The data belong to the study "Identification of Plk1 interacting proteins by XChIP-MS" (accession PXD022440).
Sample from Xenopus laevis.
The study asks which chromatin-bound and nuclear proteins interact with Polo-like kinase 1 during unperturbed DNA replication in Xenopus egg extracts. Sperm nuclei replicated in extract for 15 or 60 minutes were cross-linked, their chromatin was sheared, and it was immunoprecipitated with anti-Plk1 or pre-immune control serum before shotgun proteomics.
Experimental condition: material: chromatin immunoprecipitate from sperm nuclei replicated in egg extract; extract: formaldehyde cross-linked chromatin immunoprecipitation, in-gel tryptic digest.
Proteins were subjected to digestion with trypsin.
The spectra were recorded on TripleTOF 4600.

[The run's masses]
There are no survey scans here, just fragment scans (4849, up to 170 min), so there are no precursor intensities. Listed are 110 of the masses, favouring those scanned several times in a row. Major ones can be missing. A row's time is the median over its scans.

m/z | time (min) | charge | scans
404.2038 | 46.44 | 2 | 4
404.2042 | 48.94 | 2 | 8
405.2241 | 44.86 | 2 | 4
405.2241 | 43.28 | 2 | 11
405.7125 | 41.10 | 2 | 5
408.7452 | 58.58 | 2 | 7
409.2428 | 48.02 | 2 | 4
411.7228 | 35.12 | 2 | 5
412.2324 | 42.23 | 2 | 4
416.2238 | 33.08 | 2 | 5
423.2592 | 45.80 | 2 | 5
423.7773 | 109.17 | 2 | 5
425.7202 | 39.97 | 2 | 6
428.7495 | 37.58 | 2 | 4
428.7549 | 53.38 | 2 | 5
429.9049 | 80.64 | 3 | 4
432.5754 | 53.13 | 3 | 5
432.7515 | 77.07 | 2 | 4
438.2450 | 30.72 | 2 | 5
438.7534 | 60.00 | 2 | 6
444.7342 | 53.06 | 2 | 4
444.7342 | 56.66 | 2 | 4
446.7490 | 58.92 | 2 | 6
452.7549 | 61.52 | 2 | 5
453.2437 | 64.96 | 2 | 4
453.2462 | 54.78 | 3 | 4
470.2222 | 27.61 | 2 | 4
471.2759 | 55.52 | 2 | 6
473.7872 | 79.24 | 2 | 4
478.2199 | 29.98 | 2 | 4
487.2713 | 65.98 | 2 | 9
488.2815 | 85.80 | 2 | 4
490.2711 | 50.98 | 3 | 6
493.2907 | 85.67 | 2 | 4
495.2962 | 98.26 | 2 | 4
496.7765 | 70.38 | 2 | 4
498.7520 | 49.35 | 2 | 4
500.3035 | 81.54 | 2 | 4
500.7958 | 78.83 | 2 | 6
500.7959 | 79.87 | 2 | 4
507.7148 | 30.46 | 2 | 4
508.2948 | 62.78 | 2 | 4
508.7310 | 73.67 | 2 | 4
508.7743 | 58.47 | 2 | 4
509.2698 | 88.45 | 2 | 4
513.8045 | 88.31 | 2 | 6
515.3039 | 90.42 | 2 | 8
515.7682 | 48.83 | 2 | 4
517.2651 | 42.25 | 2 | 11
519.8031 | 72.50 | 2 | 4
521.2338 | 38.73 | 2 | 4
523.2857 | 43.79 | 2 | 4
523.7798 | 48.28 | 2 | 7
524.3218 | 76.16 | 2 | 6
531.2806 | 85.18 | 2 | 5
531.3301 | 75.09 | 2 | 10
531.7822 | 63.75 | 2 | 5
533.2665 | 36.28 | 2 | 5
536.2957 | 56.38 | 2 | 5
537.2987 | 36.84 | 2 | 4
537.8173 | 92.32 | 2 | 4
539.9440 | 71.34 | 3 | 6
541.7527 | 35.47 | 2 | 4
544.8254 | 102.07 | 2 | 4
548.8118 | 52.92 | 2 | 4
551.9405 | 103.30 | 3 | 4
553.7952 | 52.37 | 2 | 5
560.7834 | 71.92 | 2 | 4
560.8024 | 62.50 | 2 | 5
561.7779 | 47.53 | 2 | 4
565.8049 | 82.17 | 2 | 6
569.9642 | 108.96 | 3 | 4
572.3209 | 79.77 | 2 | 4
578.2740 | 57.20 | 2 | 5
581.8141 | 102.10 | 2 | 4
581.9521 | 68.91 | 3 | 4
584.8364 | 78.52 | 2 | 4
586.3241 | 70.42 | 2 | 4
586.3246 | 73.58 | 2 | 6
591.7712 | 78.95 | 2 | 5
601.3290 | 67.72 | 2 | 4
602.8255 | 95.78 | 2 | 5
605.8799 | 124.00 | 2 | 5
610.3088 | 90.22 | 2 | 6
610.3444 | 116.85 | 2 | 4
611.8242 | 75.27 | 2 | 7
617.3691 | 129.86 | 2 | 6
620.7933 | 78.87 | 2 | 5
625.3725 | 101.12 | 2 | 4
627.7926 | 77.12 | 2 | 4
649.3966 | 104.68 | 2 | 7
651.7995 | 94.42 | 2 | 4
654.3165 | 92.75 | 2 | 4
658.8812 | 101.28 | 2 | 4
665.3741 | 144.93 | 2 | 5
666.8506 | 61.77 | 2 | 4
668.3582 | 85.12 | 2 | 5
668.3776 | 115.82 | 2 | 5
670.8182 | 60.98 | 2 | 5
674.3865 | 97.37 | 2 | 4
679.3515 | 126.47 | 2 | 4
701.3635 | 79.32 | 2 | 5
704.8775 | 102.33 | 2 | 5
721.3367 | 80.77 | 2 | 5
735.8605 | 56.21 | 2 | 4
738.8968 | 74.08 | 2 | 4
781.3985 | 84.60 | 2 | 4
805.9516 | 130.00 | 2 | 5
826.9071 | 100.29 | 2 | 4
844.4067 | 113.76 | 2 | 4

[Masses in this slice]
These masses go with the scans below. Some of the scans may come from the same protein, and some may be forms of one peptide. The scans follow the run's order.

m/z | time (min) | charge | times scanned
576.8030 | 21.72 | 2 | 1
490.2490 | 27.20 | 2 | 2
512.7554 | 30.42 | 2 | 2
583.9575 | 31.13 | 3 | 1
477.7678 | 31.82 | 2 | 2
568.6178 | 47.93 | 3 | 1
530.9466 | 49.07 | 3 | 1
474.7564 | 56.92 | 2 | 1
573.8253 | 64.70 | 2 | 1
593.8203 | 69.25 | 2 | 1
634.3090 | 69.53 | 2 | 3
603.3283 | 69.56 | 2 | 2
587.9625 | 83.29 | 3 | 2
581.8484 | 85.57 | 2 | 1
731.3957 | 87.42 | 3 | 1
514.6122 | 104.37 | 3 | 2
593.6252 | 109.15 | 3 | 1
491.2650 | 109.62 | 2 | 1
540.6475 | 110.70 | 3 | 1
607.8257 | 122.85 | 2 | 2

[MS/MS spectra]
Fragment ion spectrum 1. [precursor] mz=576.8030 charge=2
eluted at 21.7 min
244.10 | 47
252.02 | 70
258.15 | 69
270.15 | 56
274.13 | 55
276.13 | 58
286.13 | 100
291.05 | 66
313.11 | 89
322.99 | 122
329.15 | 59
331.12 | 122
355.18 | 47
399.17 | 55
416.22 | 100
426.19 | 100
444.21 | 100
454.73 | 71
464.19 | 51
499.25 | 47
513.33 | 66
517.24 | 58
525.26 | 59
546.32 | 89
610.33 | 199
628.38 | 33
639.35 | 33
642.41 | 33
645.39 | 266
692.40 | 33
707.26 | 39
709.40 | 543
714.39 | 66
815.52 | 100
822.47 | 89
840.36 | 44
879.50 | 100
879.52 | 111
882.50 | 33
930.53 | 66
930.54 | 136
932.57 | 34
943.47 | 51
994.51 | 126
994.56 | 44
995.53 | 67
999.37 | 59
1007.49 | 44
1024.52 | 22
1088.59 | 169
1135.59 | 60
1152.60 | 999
Fragment ions: 610.33 [y5+]; 709.40 [y6+ +V]; 822.47 [y7+ +I]; 879.50 [y8+ +G]; 994.51 [y9+ +D]; 331.12 [b4+]; 444.21 [b5+ +I]; 645.39 [y6-CH4SO+]; 930.53 [y9-CH4SO+]; 313.11 [b4-H2O+]; 426.19 [b5-H2O+]; 525.26 [b6-H2O+]; 1152.60 [precursor+]
Proposed sequence: SADGIVSTM[Oxidation]KK - 99%

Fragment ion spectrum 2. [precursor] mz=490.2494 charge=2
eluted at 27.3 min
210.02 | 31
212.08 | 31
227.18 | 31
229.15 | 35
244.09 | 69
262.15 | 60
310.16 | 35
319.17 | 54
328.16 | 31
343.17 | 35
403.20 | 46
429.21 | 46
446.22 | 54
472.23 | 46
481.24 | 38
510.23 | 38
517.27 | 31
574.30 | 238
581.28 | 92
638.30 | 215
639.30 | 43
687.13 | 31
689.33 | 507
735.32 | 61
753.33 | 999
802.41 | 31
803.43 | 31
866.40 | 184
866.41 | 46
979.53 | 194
Fragment ions: 262.15 [y2+ +SR]; 510.23 [y4+ +TM[Oxidation]]; 581.28 [y5+ +A]; 638.30 [y6+ +G]; 753.33 [y7+ +D]; 866.40 [y8+ +I]; 227.18 [b2+ +II]; 735.32 [y7-H2O+]; 481.24 [precursor-H2O++]; 244.09 [int DGA]
Proposed sequence: IIDGATM[Oxidation]SR - 99%

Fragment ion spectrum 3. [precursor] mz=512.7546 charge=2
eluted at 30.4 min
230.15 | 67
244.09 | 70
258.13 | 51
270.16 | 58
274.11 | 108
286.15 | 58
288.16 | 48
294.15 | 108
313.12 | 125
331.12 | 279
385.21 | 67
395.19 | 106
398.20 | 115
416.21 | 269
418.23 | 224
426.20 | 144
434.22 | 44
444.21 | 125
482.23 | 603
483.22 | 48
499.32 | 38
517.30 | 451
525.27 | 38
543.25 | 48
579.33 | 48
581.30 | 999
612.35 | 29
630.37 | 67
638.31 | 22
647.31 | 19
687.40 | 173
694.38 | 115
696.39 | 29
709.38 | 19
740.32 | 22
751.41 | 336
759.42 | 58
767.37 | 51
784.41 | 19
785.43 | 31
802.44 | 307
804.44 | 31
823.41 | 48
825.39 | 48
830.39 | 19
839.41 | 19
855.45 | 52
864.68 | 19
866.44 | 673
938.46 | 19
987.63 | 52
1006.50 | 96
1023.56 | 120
Relative to scan 1, this peptide measures about 128.10 Da lighter. The peaks in common include that scan's b4+ and b5+. Shifted by that mass: scan 1's y5+ to 482.23 (y4+ here), y6+ to 581.30 (y5+ here), y7+ to 694.38 (y6+ here), y8+ to 751.41 (y7+ here).
Fragment ions: 294.15 [y2+ +M[Oxidation]K]; 395.19 [y3+ +T]; 482.23 [y4+ +S]; 581.30 [y5+ +V]; 694.38 [y6+ +I]; 751.41 [y7+ +G]; 866.44 [y8+ +D]; 274.11 [b3+ +SAD]; 331.12 [b4+ +G]; 444.21 [b5+ +I]; 230.15 [y2-CH4SO+]; 517.30 [y5-CH4SO+]; 802.44 [y8-CH4SO+]; 313.12 [b4-H2O+]; 426.20 [b5-H2O+]; 525.27 [b6-H2O+]; 416.21 [a5+]; 288.16 [int VST]; 385.21 [int DGIV]
Proposed sequence: SADGIVSTM[Oxidation]K - 99%

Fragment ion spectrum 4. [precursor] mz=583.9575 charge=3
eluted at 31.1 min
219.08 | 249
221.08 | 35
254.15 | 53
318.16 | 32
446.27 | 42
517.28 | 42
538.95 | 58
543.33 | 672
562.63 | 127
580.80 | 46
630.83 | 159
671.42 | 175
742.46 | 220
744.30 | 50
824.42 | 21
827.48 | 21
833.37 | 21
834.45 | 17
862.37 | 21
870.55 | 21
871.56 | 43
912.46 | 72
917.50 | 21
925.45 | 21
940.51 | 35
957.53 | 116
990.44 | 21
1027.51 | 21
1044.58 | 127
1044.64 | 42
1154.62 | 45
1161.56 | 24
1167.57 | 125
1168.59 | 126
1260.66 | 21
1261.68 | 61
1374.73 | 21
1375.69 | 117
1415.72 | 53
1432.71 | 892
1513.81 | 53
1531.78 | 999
Fragment ions: 446.27 [y4+]; 543.33 [y5+ +P]; 671.42 [y6+ +K]; 742.46 [y7+ +A]; 1044.58 [y10+ +SSQ]; 1260.66 [y12+ +TD]; 630.83 [y12++]; 1375.69 [y13+ +D]; 1432.71 [y14+ +G]; 1531.78 [y15+ +V]; 219.08 [b2+ +AM[Oxidation]]; 940.51 [y9-NH3+]; 254.15 [b3-CH4SO+]
Proposed sequence: AM[Oxidation]VGDTDSSQAKPGTIR - 99%

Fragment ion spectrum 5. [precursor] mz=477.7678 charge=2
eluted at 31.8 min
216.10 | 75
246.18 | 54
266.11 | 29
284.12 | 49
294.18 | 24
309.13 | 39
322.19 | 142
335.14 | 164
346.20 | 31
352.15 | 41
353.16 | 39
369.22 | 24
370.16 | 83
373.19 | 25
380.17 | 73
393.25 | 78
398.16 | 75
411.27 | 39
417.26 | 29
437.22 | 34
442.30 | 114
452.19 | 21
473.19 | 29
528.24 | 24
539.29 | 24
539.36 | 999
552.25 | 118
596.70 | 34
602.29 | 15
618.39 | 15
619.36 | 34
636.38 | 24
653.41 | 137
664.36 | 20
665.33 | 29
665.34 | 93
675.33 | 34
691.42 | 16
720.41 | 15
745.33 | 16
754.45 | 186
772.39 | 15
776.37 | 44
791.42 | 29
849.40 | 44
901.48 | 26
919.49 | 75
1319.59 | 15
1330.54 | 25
Fragment ions: 246.18 [y2+ +VK]; 442.30 [y4+ +PV]; 539.36 [y5+ +P]; 653.41 [y6+ +N]; 754.45 [y7+ +T]; 636.38 [y6-NH3+]; 369.22 [y7-NH3++]; 284.12 [b3-H2O+]; 398.16 [b4-H2O+]; 216.10 [int TN]
Proposed sequence: EATNPPVVK - 99%

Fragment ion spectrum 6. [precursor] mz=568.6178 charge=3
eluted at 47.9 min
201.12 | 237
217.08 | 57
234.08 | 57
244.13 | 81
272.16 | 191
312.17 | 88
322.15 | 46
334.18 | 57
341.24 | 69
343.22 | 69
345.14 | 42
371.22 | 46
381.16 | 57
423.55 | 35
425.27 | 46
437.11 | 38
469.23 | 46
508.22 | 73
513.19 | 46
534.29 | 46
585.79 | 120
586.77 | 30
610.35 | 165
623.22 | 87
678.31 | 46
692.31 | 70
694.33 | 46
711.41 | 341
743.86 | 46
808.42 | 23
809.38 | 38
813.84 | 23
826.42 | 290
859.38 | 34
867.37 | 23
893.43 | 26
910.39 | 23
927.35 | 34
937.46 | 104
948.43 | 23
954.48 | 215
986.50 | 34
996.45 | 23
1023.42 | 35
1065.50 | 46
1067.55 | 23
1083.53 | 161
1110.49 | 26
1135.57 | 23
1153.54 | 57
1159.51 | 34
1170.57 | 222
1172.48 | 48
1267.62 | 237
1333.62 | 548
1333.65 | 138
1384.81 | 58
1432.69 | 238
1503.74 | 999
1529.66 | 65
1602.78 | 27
Fragment ions: 312.17 [y2+ +HR]; 610.35 [y5+ +GQI]; 826.42 [y7+ +DT]; 954.48 [y8+ +Q]; 1083.53 [y9+ +E]; 1170.57 [y10+ +S]; 1333.62 [y11+ +Y]; 1432.69 [y12+ +V]; 1503.74 [y13+ +A]; 1602.78 [y14+ +V]; 201.12 [b2+ +TV]; 272.16 [b3+ +A]; 371.22 [b4+ +V]; 534.29 [b5+ +Y]; 809.38 [y7-NH3+]; 937.46 [y8-NH3+]; 469.23 [y8-NH3++]; 1065.50 [y9-H2O+]; 1153.54 [y10-NH3+]; 743.86 [y13-NH3++]; 334.18 [int AVY]
Proposed sequence: TVAVYSEQDTGQIHR - 99%

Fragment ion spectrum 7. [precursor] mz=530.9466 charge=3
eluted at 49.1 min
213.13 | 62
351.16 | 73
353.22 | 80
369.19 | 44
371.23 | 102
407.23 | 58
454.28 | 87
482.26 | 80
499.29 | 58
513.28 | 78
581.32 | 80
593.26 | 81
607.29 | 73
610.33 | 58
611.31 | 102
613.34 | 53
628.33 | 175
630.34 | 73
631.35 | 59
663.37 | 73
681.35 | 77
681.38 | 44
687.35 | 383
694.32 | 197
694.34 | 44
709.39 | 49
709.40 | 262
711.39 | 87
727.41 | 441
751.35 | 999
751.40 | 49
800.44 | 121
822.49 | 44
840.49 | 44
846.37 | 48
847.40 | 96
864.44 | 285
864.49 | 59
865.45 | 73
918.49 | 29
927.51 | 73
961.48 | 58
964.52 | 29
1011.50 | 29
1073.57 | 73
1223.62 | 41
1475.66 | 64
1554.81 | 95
Fragment ions: 607.29 [y5+]; 751.35 [y7+ +GS]; 864.44 [y8+ +L]; 482.26 [y9++ +V]; 727.41 [b6+]; 840.49 [b7+ +L]; 687.35 [y7-CH4SO+]; 847.40 [y8-NH3+]; 353.22 [b3-H2O+]; 610.33 [b5-H2O+]; 611.31 [b5-NH3+]; 709.40 [b6-H2O+]; 822.49 [b7-H2O+]; 499.29 [int KLEQ]
Proposed sequence: EKLEQVLGSM[Oxidation]QANK - 90%

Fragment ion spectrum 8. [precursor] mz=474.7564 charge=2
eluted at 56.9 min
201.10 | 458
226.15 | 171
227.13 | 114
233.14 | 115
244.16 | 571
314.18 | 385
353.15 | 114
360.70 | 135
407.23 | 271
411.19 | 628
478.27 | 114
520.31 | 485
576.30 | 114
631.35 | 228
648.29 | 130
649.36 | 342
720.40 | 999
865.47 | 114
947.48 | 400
Fragment ions: 244.16 [y2+ +PK]; 407.23 [y3+ +Y]; 520.31 [y4+ +L]; 649.36 [y5+ +E]; 720.40 [y6+ +A]; 360.70 [y6++]; 631.35 [y5-H2O+]; 411.19 [b4-H2O+]
Proposed sequence: EVAELYPK - 99%

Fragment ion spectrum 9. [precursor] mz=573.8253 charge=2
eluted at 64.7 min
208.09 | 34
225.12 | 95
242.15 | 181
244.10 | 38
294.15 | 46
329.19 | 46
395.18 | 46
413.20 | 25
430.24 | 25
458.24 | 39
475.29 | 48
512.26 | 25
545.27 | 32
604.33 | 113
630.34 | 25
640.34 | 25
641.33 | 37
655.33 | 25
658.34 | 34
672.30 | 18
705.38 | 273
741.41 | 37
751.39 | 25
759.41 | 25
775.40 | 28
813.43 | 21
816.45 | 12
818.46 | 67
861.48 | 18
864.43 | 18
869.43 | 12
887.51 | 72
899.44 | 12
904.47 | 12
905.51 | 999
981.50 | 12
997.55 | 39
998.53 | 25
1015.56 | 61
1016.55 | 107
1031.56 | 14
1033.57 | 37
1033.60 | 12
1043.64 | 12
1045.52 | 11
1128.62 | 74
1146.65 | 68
Fragment ions: 475.29 [y4+]; 604.33 [y5+ +E]; 705.38 [y6+ +T]; 818.46 [y7+ +I]; 905.51 [y8+ +S]; 1033.57 [y9+ +Q]; 242.15 [b2+ +LQ]; 1015.56 [y9-H2O+]; 225.12 [b2-NH3+]; 655.33 [b6-NH3+]
Proposed sequence: LQSITENLTK - 99%

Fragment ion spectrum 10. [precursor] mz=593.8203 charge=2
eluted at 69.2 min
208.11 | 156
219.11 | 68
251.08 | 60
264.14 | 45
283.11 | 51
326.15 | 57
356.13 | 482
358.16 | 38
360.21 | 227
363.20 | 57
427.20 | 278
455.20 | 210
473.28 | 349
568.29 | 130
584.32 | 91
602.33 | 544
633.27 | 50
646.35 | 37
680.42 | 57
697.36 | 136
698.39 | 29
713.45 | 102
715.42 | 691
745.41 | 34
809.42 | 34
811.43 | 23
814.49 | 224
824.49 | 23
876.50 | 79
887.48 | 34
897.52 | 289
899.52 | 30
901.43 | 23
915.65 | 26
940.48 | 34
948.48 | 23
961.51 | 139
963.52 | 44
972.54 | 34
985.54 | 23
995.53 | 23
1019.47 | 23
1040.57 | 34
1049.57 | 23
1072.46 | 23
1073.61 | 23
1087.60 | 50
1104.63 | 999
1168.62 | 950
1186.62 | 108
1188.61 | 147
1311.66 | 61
Fragment ions: 360.21 [y3+ +GQR]; 473.28 [y4+ +I]; 602.33 [y5+ +E]; 715.42 [y6+ +L]; 814.49 [y7+ +V]; 961.51 [y8+ +M[Oxidation]]; 584.32 [y5-H2O+]; 698.39 [y6-NH3+]; 897.52 [y8-CH4SO+]; 1040.57 [y9-H2O+]; 208.11 [b2-H2O+]; 356.13 [b3-NH3+]; 455.20 [b4-NH3+]; 568.29 [b5-NH3+]; 809.42 [b7-H2O+]
Proposed sequence: QPM[Oxidation]VLEIGQR - 99%

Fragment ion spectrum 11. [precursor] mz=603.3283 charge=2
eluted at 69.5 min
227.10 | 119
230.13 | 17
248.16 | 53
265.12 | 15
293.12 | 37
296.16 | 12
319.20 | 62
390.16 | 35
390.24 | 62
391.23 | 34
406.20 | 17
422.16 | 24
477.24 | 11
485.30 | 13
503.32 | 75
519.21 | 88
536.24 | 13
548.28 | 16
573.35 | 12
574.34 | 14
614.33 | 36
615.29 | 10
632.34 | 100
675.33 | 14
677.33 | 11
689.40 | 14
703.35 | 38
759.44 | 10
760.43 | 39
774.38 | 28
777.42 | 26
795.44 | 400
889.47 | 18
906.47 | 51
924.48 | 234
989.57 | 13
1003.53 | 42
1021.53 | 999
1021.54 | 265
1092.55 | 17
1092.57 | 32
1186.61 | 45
Fragment ions: 248.16 [y2+ +TK]; 319.20 [y3+ +A]; 390.24 [y4+ +A]; 503.32 [y5+ +I]; 795.44 [y7+ +YE]; 924.48 [y8+ +E]; 1021.53 [y9+ +P]; 1092.55 [y10+ +A]; 777.42 [y7-H2O+]; 906.47 [y8-H2O+]; 1003.53 [y9-H2O+]; 227.10 [int PE]; 265.12 [int EY-CO]; 293.12 [int EY]; 422.16 [int EYE]; 519.21 [int PEYE]
Proposed sequence: LAPEYEIAATK - 99%

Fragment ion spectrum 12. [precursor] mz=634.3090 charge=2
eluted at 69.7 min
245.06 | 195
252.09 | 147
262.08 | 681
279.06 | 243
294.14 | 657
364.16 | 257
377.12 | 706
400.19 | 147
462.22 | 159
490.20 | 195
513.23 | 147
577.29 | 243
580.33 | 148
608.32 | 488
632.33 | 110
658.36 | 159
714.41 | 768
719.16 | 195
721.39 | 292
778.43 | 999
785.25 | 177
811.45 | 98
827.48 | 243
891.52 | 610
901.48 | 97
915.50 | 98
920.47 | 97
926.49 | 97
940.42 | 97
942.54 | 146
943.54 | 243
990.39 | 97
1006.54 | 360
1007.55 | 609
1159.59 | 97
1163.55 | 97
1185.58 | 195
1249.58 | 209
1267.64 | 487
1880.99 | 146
Fragment ions: 294.14 [y2+ +M[Oxidation]K]; 721.39 [y6+]; 778.43 [y7+ +G]; 1006.54 [y9+ +DI]; 577.29 [y10++ +M[Oxidation]]; 262.08 [b2+ +NM[Oxidation]]; 377.12 [b3+ +D]; 490.20 [b4+ +I]; 714.41 [y7-CH4SO+]; 245.06 [b2-NH3+]
Proposed sequence: NM[Oxidation]DIGLNSIM[Oxidation]K - 99%

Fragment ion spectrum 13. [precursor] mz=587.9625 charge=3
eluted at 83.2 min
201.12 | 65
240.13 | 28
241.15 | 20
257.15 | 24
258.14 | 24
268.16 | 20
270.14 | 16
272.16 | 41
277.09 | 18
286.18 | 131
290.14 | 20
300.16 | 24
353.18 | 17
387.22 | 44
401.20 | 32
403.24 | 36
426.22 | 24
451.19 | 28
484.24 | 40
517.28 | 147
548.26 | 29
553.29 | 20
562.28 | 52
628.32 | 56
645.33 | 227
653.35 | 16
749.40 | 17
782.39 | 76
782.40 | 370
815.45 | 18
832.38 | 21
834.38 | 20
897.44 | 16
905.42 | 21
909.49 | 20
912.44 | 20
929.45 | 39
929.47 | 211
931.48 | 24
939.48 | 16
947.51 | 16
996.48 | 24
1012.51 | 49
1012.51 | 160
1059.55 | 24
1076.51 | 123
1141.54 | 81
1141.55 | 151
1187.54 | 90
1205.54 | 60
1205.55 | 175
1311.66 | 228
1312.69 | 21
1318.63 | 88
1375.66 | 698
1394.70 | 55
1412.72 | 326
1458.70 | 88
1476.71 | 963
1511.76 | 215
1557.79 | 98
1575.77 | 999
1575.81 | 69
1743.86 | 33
Fragment ions: 290.14 [y2+ +DR]; 645.33 [y5+ +QNL]; 782.39 [y6+ +H]; 929.45 [y7+ +F]; 1076.51 [y8+ +M[Oxidation]]; 1205.54 [y9+ +E]; 1318.63 [y10+ +I]; 1375.66 [y11+ +G]; 1476.71 [y12+ +T]; 1575.77 [y13+ +V]; 286.18 [b3+ +SVV]; 387.22 [b4+ +T]; 912.44 [y7-NH3+]; 1141.54 [y9-CH4SO+]; 1187.54 [y9-H2O+]; 1311.66 [y11-CH4SO+]; 1458.70 [y12-H2O+]; 1511.76 [y13-CH4SO+]; 201.12 [int VT]; 258.14 [int VTG]; 272.16 [int TGI]; 401.20 [int TGIE]
Proposed sequence: SVVTGIEM[Oxidation]FHQNLDR - 99%

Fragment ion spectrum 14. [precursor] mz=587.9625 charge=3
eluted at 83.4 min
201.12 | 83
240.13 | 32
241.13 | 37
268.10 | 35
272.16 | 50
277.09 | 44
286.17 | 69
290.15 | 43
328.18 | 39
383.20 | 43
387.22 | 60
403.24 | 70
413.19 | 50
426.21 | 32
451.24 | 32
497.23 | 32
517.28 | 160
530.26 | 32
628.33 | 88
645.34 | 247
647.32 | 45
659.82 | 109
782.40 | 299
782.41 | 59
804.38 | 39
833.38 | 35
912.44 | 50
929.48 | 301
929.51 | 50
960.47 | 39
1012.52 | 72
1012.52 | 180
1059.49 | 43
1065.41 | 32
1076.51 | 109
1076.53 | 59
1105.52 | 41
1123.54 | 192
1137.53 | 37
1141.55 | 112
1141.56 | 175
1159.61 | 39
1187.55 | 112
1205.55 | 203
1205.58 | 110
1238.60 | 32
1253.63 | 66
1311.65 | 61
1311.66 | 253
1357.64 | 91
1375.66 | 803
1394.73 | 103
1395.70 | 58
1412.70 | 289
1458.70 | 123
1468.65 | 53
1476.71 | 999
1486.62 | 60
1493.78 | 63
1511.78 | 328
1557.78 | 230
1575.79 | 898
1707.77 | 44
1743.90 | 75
Same precursor as scan 13 and at about the same time. The peaks in common include that scan's y2+, y5+, y6+, y8+, y9+, y11+, y12+ and y13+.
Fragment ions: 290.15 [y2+ +DR]; 517.28 [y4+ +NL]; 645.34 [y5+ +Q]; 782.40 [y6+ +H]; 929.48 [y7+ +F]; 1076.51 [y8+ +M[Oxidation]]; 1205.55 [y9+ +E]; 659.82 [y10++ +I]; 1375.66 [y11+ +G]; 1476.71 [y12+ +T]; 1575.79 [y13+ +V]; 383.20 [y6-NH3++]; 912.44 [y7-NH3+]; 1059.49 [y8-NH3+]; 1141.55 [y9-CH4SO+]; 1187.55 [y9-H2O+]; 1311.66 [y11-CH4SO+]; 1357.64 [y11-H2O+]; 1412.70 [y12-CH4SO+]; 1458.70 [y12-H2O+]; 1511.78 [y13-CH4SO+]; 1557.78 [y13-H2O+]; 277.09 [int EM[Oxidation]]
Proposed sequence: SVVTGIEM[Oxidation]FHQNLDR - 99%

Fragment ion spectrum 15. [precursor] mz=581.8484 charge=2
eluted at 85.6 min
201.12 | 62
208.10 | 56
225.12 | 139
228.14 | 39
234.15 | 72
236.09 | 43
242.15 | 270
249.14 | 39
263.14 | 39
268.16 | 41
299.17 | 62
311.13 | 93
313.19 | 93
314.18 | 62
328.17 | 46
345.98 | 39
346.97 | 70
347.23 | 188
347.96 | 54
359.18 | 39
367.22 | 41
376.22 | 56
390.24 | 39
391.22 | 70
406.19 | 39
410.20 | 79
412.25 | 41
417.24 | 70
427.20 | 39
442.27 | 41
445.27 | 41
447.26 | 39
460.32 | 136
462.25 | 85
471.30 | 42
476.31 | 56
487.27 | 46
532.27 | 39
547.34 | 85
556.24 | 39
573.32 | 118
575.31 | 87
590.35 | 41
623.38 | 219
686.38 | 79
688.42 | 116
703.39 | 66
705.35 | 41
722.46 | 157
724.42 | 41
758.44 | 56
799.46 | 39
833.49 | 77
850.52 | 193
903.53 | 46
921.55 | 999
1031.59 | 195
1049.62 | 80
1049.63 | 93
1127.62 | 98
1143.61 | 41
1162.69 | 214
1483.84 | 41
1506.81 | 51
Fragment ions: 234.15 [y2+ +SK]; 347.23 [y3+ +L]; 460.32 [y4+ +I]; 623.38 [y5+ +Y]; 722.46 [y6+ +V]; 850.52 [y7+ +Q]; 921.55 [y8+ +A]; 1049.62 [y9+ +Q]; 242.15 [b2+ +IQ]; 313.19 [b3+ +A]; 703.39 [b6+ +QVY]; 833.49 [y7-NH3+]; 417.24 [y7-NH3++]; 903.53 [y8-H2O+]; 1031.59 [y9-H2O+]; 225.12 [b2-NH3+]; 573.32 [precursor-NH3++]; 1162.69 [precursor+]; 263.14 [int VY]; 299.17 [int AQV]; 376.22 [int VYI]
Proposed sequence: IQAQVYILSK - 99%

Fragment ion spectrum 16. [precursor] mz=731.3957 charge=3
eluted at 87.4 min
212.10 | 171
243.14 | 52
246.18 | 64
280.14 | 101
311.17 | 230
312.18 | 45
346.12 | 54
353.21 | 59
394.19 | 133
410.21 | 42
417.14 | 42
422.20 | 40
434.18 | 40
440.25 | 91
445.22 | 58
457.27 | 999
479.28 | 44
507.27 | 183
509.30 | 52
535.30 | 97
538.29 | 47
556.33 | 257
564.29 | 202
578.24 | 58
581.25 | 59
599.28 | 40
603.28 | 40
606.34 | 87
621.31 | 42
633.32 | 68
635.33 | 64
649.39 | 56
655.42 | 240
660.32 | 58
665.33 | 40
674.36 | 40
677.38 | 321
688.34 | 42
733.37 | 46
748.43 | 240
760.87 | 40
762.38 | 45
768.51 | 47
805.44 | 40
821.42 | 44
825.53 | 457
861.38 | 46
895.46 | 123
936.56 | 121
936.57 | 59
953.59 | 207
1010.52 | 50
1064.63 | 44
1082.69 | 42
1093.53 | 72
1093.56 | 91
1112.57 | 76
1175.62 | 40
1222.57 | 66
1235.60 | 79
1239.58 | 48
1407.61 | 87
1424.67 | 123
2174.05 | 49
Fragment ions: 246.18 [y2+ +VK]; 457.27 [y4+ +PN]; 655.42 [y6+ +VV]; 768.51 [y7+ +L]; 825.53 [y8+ +G]; 953.59 [y9+ +Q]; 280.14 [b3+ +AAH]; 394.19 [b4+ +N]; 507.27 [b5+ +I]; 564.29 [b6+ +G]; 677.38 [b7+ +I]; 748.43 [b8+ +A]; 895.46 [b9+ +M[Oxidation]]; 1239.58 [b12+ +DTQ]; 1424.67 [b14+ +QG]; 440.25 [y4-NH3+]; 936.56 [y9-NH3+]; 1064.63 [y10-NH3+]; 1093.53 [b11-H2O+]; 1222.57 [b12-NH3+]; 1407.61 [b14-NH3+]; 760.87 [b15-NH3++]
Proposed sequence: AAHNIGIAM[Oxidation]DTQQGLVVPNVK - 99%

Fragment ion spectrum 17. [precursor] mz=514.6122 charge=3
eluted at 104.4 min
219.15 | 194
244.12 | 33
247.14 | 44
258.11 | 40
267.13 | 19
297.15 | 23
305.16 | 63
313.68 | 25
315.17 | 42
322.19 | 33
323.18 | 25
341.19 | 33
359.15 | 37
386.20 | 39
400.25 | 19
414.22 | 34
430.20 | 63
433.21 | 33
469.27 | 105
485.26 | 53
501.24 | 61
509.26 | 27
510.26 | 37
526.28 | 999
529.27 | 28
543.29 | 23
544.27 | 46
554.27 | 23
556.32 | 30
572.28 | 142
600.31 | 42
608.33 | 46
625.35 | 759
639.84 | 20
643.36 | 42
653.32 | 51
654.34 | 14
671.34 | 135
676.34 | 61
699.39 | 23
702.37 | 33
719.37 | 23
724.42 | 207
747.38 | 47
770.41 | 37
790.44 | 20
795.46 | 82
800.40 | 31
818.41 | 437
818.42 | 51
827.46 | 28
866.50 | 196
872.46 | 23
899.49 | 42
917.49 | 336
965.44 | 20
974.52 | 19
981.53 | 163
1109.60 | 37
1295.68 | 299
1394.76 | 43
Fragment ions: 322.19 [y2+ +FR]; 469.27 [y3+ +F]; 526.28 [y4+ +G]; 625.35 [y5+ +V]; 724.42 [y6+ +V]; 795.46 [y7+ +A]; 866.50 [y8+ +A]; 981.53 [y9+ +D]; 1109.60 [y10+ +K]; 1295.68 [y12+ +AD]; 1394.76 [y13+ +V]; 247.14 [b2+ +FV]; 433.21 [b4+ +AD]; 676.34 [b6+ +KD]; 747.38 [b7+ +A]; 818.41 [b8+ +A]; 917.49 [b9+ +V]; 305.16 [y2-NH3+]; 509.26 [y4-NH3+]; 608.33 [y5-NH3+]; 639.84 [y12-NH3++]; 543.29 [b5-H2O+]; 544.27 [b5-NH3+]; 800.40 [b8-H2O+]; 899.49 [b9-H2O+]; 219.15 [a2+]; 258.11 [int DAA]; 315.17 [int ADK]; 430.20 [int ADKD]
Proposed sequence: FVADKDAAVVGFFR - 99%

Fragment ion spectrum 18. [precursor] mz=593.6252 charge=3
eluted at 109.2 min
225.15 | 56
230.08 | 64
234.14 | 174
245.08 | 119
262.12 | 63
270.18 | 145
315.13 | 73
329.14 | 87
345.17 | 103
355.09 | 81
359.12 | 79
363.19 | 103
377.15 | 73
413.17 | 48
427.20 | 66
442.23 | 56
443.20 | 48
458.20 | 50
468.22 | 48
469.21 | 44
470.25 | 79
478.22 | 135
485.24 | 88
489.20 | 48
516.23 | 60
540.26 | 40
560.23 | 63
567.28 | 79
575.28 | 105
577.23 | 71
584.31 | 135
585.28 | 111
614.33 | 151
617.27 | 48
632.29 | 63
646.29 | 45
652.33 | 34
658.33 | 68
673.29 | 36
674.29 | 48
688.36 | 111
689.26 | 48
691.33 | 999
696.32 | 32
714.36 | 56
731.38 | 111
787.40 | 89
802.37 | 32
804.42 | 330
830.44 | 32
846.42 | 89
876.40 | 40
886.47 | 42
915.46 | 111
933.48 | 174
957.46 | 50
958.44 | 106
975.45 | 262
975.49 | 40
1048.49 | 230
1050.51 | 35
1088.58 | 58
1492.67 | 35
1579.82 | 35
Fragment ions: 234.14 [y2+ +SK]; 363.19 [y3+ +E]; 478.22 [y4+ +D]; 691.33 [y6+ +VN]; 804.42 [y7+ +L]; 933.48 [y8+ +E]; 1048.49 [y9+ +D]; 270.18 [b3+ +VAV]; 584.31 [b6+ +AEN]; 731.38 [b7+ +F]; 846.42 [b8+ +D]; 975.45 [b9+ +E]; 345.17 [y3-H2O+]; 787.40 [y7-NH3+]; 915.46 [y8-H2O+]; 516.23 [y9-NH3++]; 646.29 [y11-H2O++]; 1492.67 [y13-NH3+]; 567.28 [b6-NH3+]; 714.36 [b7-NH3+]; 958.44 [b9-NH3+]; 245.08 [int DE]; 262.12 [int NF]; 377.15 [int NFD]; 458.20 [int VNDE]
Proposed sequence: VAVAENFDELVNDESK - 99%

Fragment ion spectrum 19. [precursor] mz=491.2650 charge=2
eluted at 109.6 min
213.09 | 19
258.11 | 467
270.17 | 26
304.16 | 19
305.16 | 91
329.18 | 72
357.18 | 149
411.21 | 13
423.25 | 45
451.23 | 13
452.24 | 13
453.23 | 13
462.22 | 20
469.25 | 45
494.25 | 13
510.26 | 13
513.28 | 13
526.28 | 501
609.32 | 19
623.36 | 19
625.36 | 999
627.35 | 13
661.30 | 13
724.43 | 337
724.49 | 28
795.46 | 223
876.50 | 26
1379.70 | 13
Relative to scan 17, this peptide measures about 560.30 Da lighter. Shared peaks include that scan's y3+, y4+, y5+, y6+ and y7+. Moved by the same mass: scan 17's b8+ to 258.11 (b3+ here).
Fragment ions: 469.25 [y3+ +FFR]; 526.28 [y4+ +G]; 625.36 [y5+ +V]; 724.43 [y6+ +V]; 795.46 [y7+ +A]; 258.11 [b3+ +DAA]; 357.18 [b4+ +V]; 305.16 [y2-NH3+]; 452.24 [y3-NH3+]; 329.18 [a4+]
Proposed sequence: DAAVVGFFR - 99%

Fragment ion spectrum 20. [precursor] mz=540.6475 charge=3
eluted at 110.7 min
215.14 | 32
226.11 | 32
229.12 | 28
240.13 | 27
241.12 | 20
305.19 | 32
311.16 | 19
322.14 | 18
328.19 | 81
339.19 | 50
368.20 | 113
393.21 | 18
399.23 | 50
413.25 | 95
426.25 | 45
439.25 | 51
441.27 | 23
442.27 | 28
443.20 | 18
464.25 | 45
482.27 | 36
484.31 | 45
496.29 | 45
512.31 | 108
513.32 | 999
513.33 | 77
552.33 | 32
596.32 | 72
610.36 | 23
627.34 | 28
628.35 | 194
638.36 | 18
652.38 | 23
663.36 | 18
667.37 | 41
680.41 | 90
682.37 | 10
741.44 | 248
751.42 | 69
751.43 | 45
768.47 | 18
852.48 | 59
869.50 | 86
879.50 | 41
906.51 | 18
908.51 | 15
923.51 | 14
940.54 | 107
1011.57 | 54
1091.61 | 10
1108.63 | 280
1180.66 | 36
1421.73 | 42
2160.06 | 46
Fragment ions: 513.32 [y4+]; 628.35 [y5+ +D]; 741.44 [y6+ +L]; 869.50 [y7+ +Q]; 940.54 [y8+ +A]; 1011.57 [y9+ +A]; 1108.63 [y10+ +P]; 328.19 [b3+ +VVE]; 441.27 [b4+ +I]; 512.31 [b5+ +A]; 680.41 [b7+ +PA]; 751.43 [b8+ +A]; 879.50 [b9+ +Q]; 496.29 [y4-NH3+]; 852.48 [y7-NH3+]; 426.25 [y7-H2O++]; 923.51 [y8-NH3+]; 1091.61 [y10-NH3+]; 638.36 [y12-NH3++]; 229.12 [int VE]; 240.13 [int APA]; 368.20 [int PAAQ]
Proposed sequence: VVEIAPAAQLDPQLR - 99%

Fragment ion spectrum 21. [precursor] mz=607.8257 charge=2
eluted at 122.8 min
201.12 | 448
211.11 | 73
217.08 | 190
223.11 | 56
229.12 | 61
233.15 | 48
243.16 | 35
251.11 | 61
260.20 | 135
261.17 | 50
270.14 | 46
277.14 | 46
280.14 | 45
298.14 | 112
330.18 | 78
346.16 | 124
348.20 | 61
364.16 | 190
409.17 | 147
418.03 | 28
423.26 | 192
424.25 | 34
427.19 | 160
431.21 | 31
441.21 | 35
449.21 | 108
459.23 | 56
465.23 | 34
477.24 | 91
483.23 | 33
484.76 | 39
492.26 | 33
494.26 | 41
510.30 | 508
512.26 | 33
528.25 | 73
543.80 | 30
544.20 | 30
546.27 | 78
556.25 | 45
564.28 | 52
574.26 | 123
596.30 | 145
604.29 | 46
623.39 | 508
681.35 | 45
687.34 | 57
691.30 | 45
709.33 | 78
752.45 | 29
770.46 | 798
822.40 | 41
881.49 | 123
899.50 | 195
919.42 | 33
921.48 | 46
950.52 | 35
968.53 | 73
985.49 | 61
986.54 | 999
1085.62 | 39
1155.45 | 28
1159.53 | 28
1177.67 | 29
Fragment ions: 260.20 [y2+ +LK]; 423.26 [y3+ +Y]; 510.30 [y4+ +S]; 623.39 [y5+ +L]; 770.46 [y6+ +F]; 899.50 [y7+ +E]; 986.54 [y8+ +S]; 229.12 [b2+ +EV]; 752.45 [y6-H2O+]; 881.49 [y7-H2O+]; 968.53 [y8-H2O+]; 484.76 [y8-H2O++]; 211.11 [b2-H2O+]; 298.14 [b3-H2O+]; 427.19 [b4-H2O+]; 574.26 [b5-H2O+]; 687.34 [b6-H2O+]; 201.12 [a2+]; 223.11 [int SY-CO]; 251.11 [int SY]; 330.18 [int FLS-H2O]; 348.20 [int FLS]
Proposed sequence: EVSEFLSYLK - 99%

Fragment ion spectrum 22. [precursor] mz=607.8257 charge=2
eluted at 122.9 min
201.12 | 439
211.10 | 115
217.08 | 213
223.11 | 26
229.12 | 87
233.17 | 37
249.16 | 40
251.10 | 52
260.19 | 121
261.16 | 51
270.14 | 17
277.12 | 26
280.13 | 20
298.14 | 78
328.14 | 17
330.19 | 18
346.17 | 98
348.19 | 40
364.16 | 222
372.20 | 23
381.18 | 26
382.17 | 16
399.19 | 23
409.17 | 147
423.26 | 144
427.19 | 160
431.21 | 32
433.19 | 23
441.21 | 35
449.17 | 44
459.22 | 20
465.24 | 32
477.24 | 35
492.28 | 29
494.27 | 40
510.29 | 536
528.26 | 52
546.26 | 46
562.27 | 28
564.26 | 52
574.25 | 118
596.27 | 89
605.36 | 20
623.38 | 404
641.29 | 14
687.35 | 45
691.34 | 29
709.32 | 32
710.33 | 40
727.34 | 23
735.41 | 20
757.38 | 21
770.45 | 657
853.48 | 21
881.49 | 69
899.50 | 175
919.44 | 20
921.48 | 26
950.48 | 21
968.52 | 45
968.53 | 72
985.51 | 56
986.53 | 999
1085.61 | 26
The same precursor as scan 21 and at about the same time. Recurring here: scan 21's b2+, y2+, y3+, y4+, y5+, y6+, y7+ and y8+.
Fragment ions: 260.19 [y2+ +LK]; 423.26 [y3+ +Y]; 510.29 [y4+ +S]; 623.38 [y5+ +L]; 770.45 [y6+ +F]; 899.50 [y7+ +E]; 986.53 [y8+ +S]; 1085.61 [y9+ +V]; 229.12 [b2+ +EV]; 492.28 [y4-H2O+]; 605.36 [y5-H2O+]; 881.49 [y7-H2O+]; 968.52 [y8-H2O+]; 211.10 [b2-H2O+]; 298.14 [b3-H2O+]; 427.19 [b4-H2O+]; 574.25 [b5-H2O+]; 687.35 [b6-H2O+]; 201.12 [a2+]; 233.17 [int FL-CO]; 261.16 [int FL]; 277.12 [int EF]; 477.24 [int SEFL]
Proposed sequence: EVSEFLSYLK - 99%

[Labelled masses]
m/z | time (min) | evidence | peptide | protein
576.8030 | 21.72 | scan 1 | SADGIVSTM[Oxidation]KK | pdia3.S
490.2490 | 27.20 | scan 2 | IIDGATM[Oxidation]SR | dbt.L
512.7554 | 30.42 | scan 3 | SADGIVSTM[Oxidation]K | pdia3.S
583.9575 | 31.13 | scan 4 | AM[Oxidation]VGDTDSSQAKPGTIR | nme4.S
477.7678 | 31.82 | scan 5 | EATNPPVVK | pdia3.S
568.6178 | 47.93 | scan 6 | TVAVYSEQDTGQIHR | Pyruvate carboxylase (A0A1L8GCZ4)
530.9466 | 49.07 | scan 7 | EKLEQVLGSM[Oxidation]QANK | Isocitrate dehydrogenase [NAD] subunit, mitochondrial (A0A974HZV4)
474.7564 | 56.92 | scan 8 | EVAELYPK | Isocitrate dehydrogenase [NAD] subunit, mitochondrial (A0A974HZV4)
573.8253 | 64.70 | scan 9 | LQSITENLTK | Desmoplakin spectrin-like domain-containing protein (A0A974CJH2)
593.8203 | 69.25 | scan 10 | QPM[Oxidation]VLEIGQR | Elongation factor Tu (A0A8J1LYE7)
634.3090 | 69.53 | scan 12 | NM[Oxidation]DIGLNSIM[Oxidation]K | Elongation factor Tu (A0A8J1LYE7)
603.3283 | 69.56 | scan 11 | LAPEYEIAATK | pdia3.S
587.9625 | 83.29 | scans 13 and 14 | SVVTGIEM[Oxidation]FHQNLDR | Elongation factor Tu (A0A8J1LYE7)
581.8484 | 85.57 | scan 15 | IQAQVYILSK | Elongation factor Tu (A0A8J1LYE7)
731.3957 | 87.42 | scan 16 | AAHNIGIAM[Oxidation]DTQQGLVVPNVK | dbt.L
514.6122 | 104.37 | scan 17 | FVADKDAAVVGFFR | pdia3.S
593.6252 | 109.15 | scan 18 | VAVAENFDELVNDESK | pdia3.S
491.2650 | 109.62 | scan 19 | DAAVVGFFR | pdia3.S
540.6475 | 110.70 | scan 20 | VVEIAPAAQLDPQLR | Pyruvate carboxylase (A0A1L8GCZ4)
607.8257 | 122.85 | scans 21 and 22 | EVSEFLSYLK | pdia3.S

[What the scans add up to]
- Scans 1, 3, 5, 11, 17, 18, 19, 21 and 22: 8 peptides of Protein disulfide-isomerase (pdia3.S, Q7ZWU3). These scans cover residues 59-69, 116-126, 144-157, 377-392, 469-478 and 480-488 of its 502 residues.
- Scans 2 and 16: 2 peptides of Dihydrolipoamide acetyltransferase component of pyruvate dehydrogenase complex (dbt.L, Q642P5). These scans cover residues 350-370 and 464-472 of its 492 residues.
- Scans 6 and 20: 2 peptides of Pyruvate carboxylase (LOC108715122, A0A1L8GCZ4). These scans cover residues 63-77 and 274-288 of its 1177 residues.
- Scans 7 and 8: 2 peptides of Isocitrate dehydrogenase [NAD] subunit, mitochondrial (XELAEV_18008676mg, A0A974HZV4). These scans cover residues 122-135 and 262-269 of its 413 residues.
- Scans 10, 12, 13, 14 and 15: 4 peptides of Elongation factor Tu (LOC108704215, A0A8J1LYE7). These scans cover residues 228-238, 301-315, 352-361 and 412-421 of its 452 residues.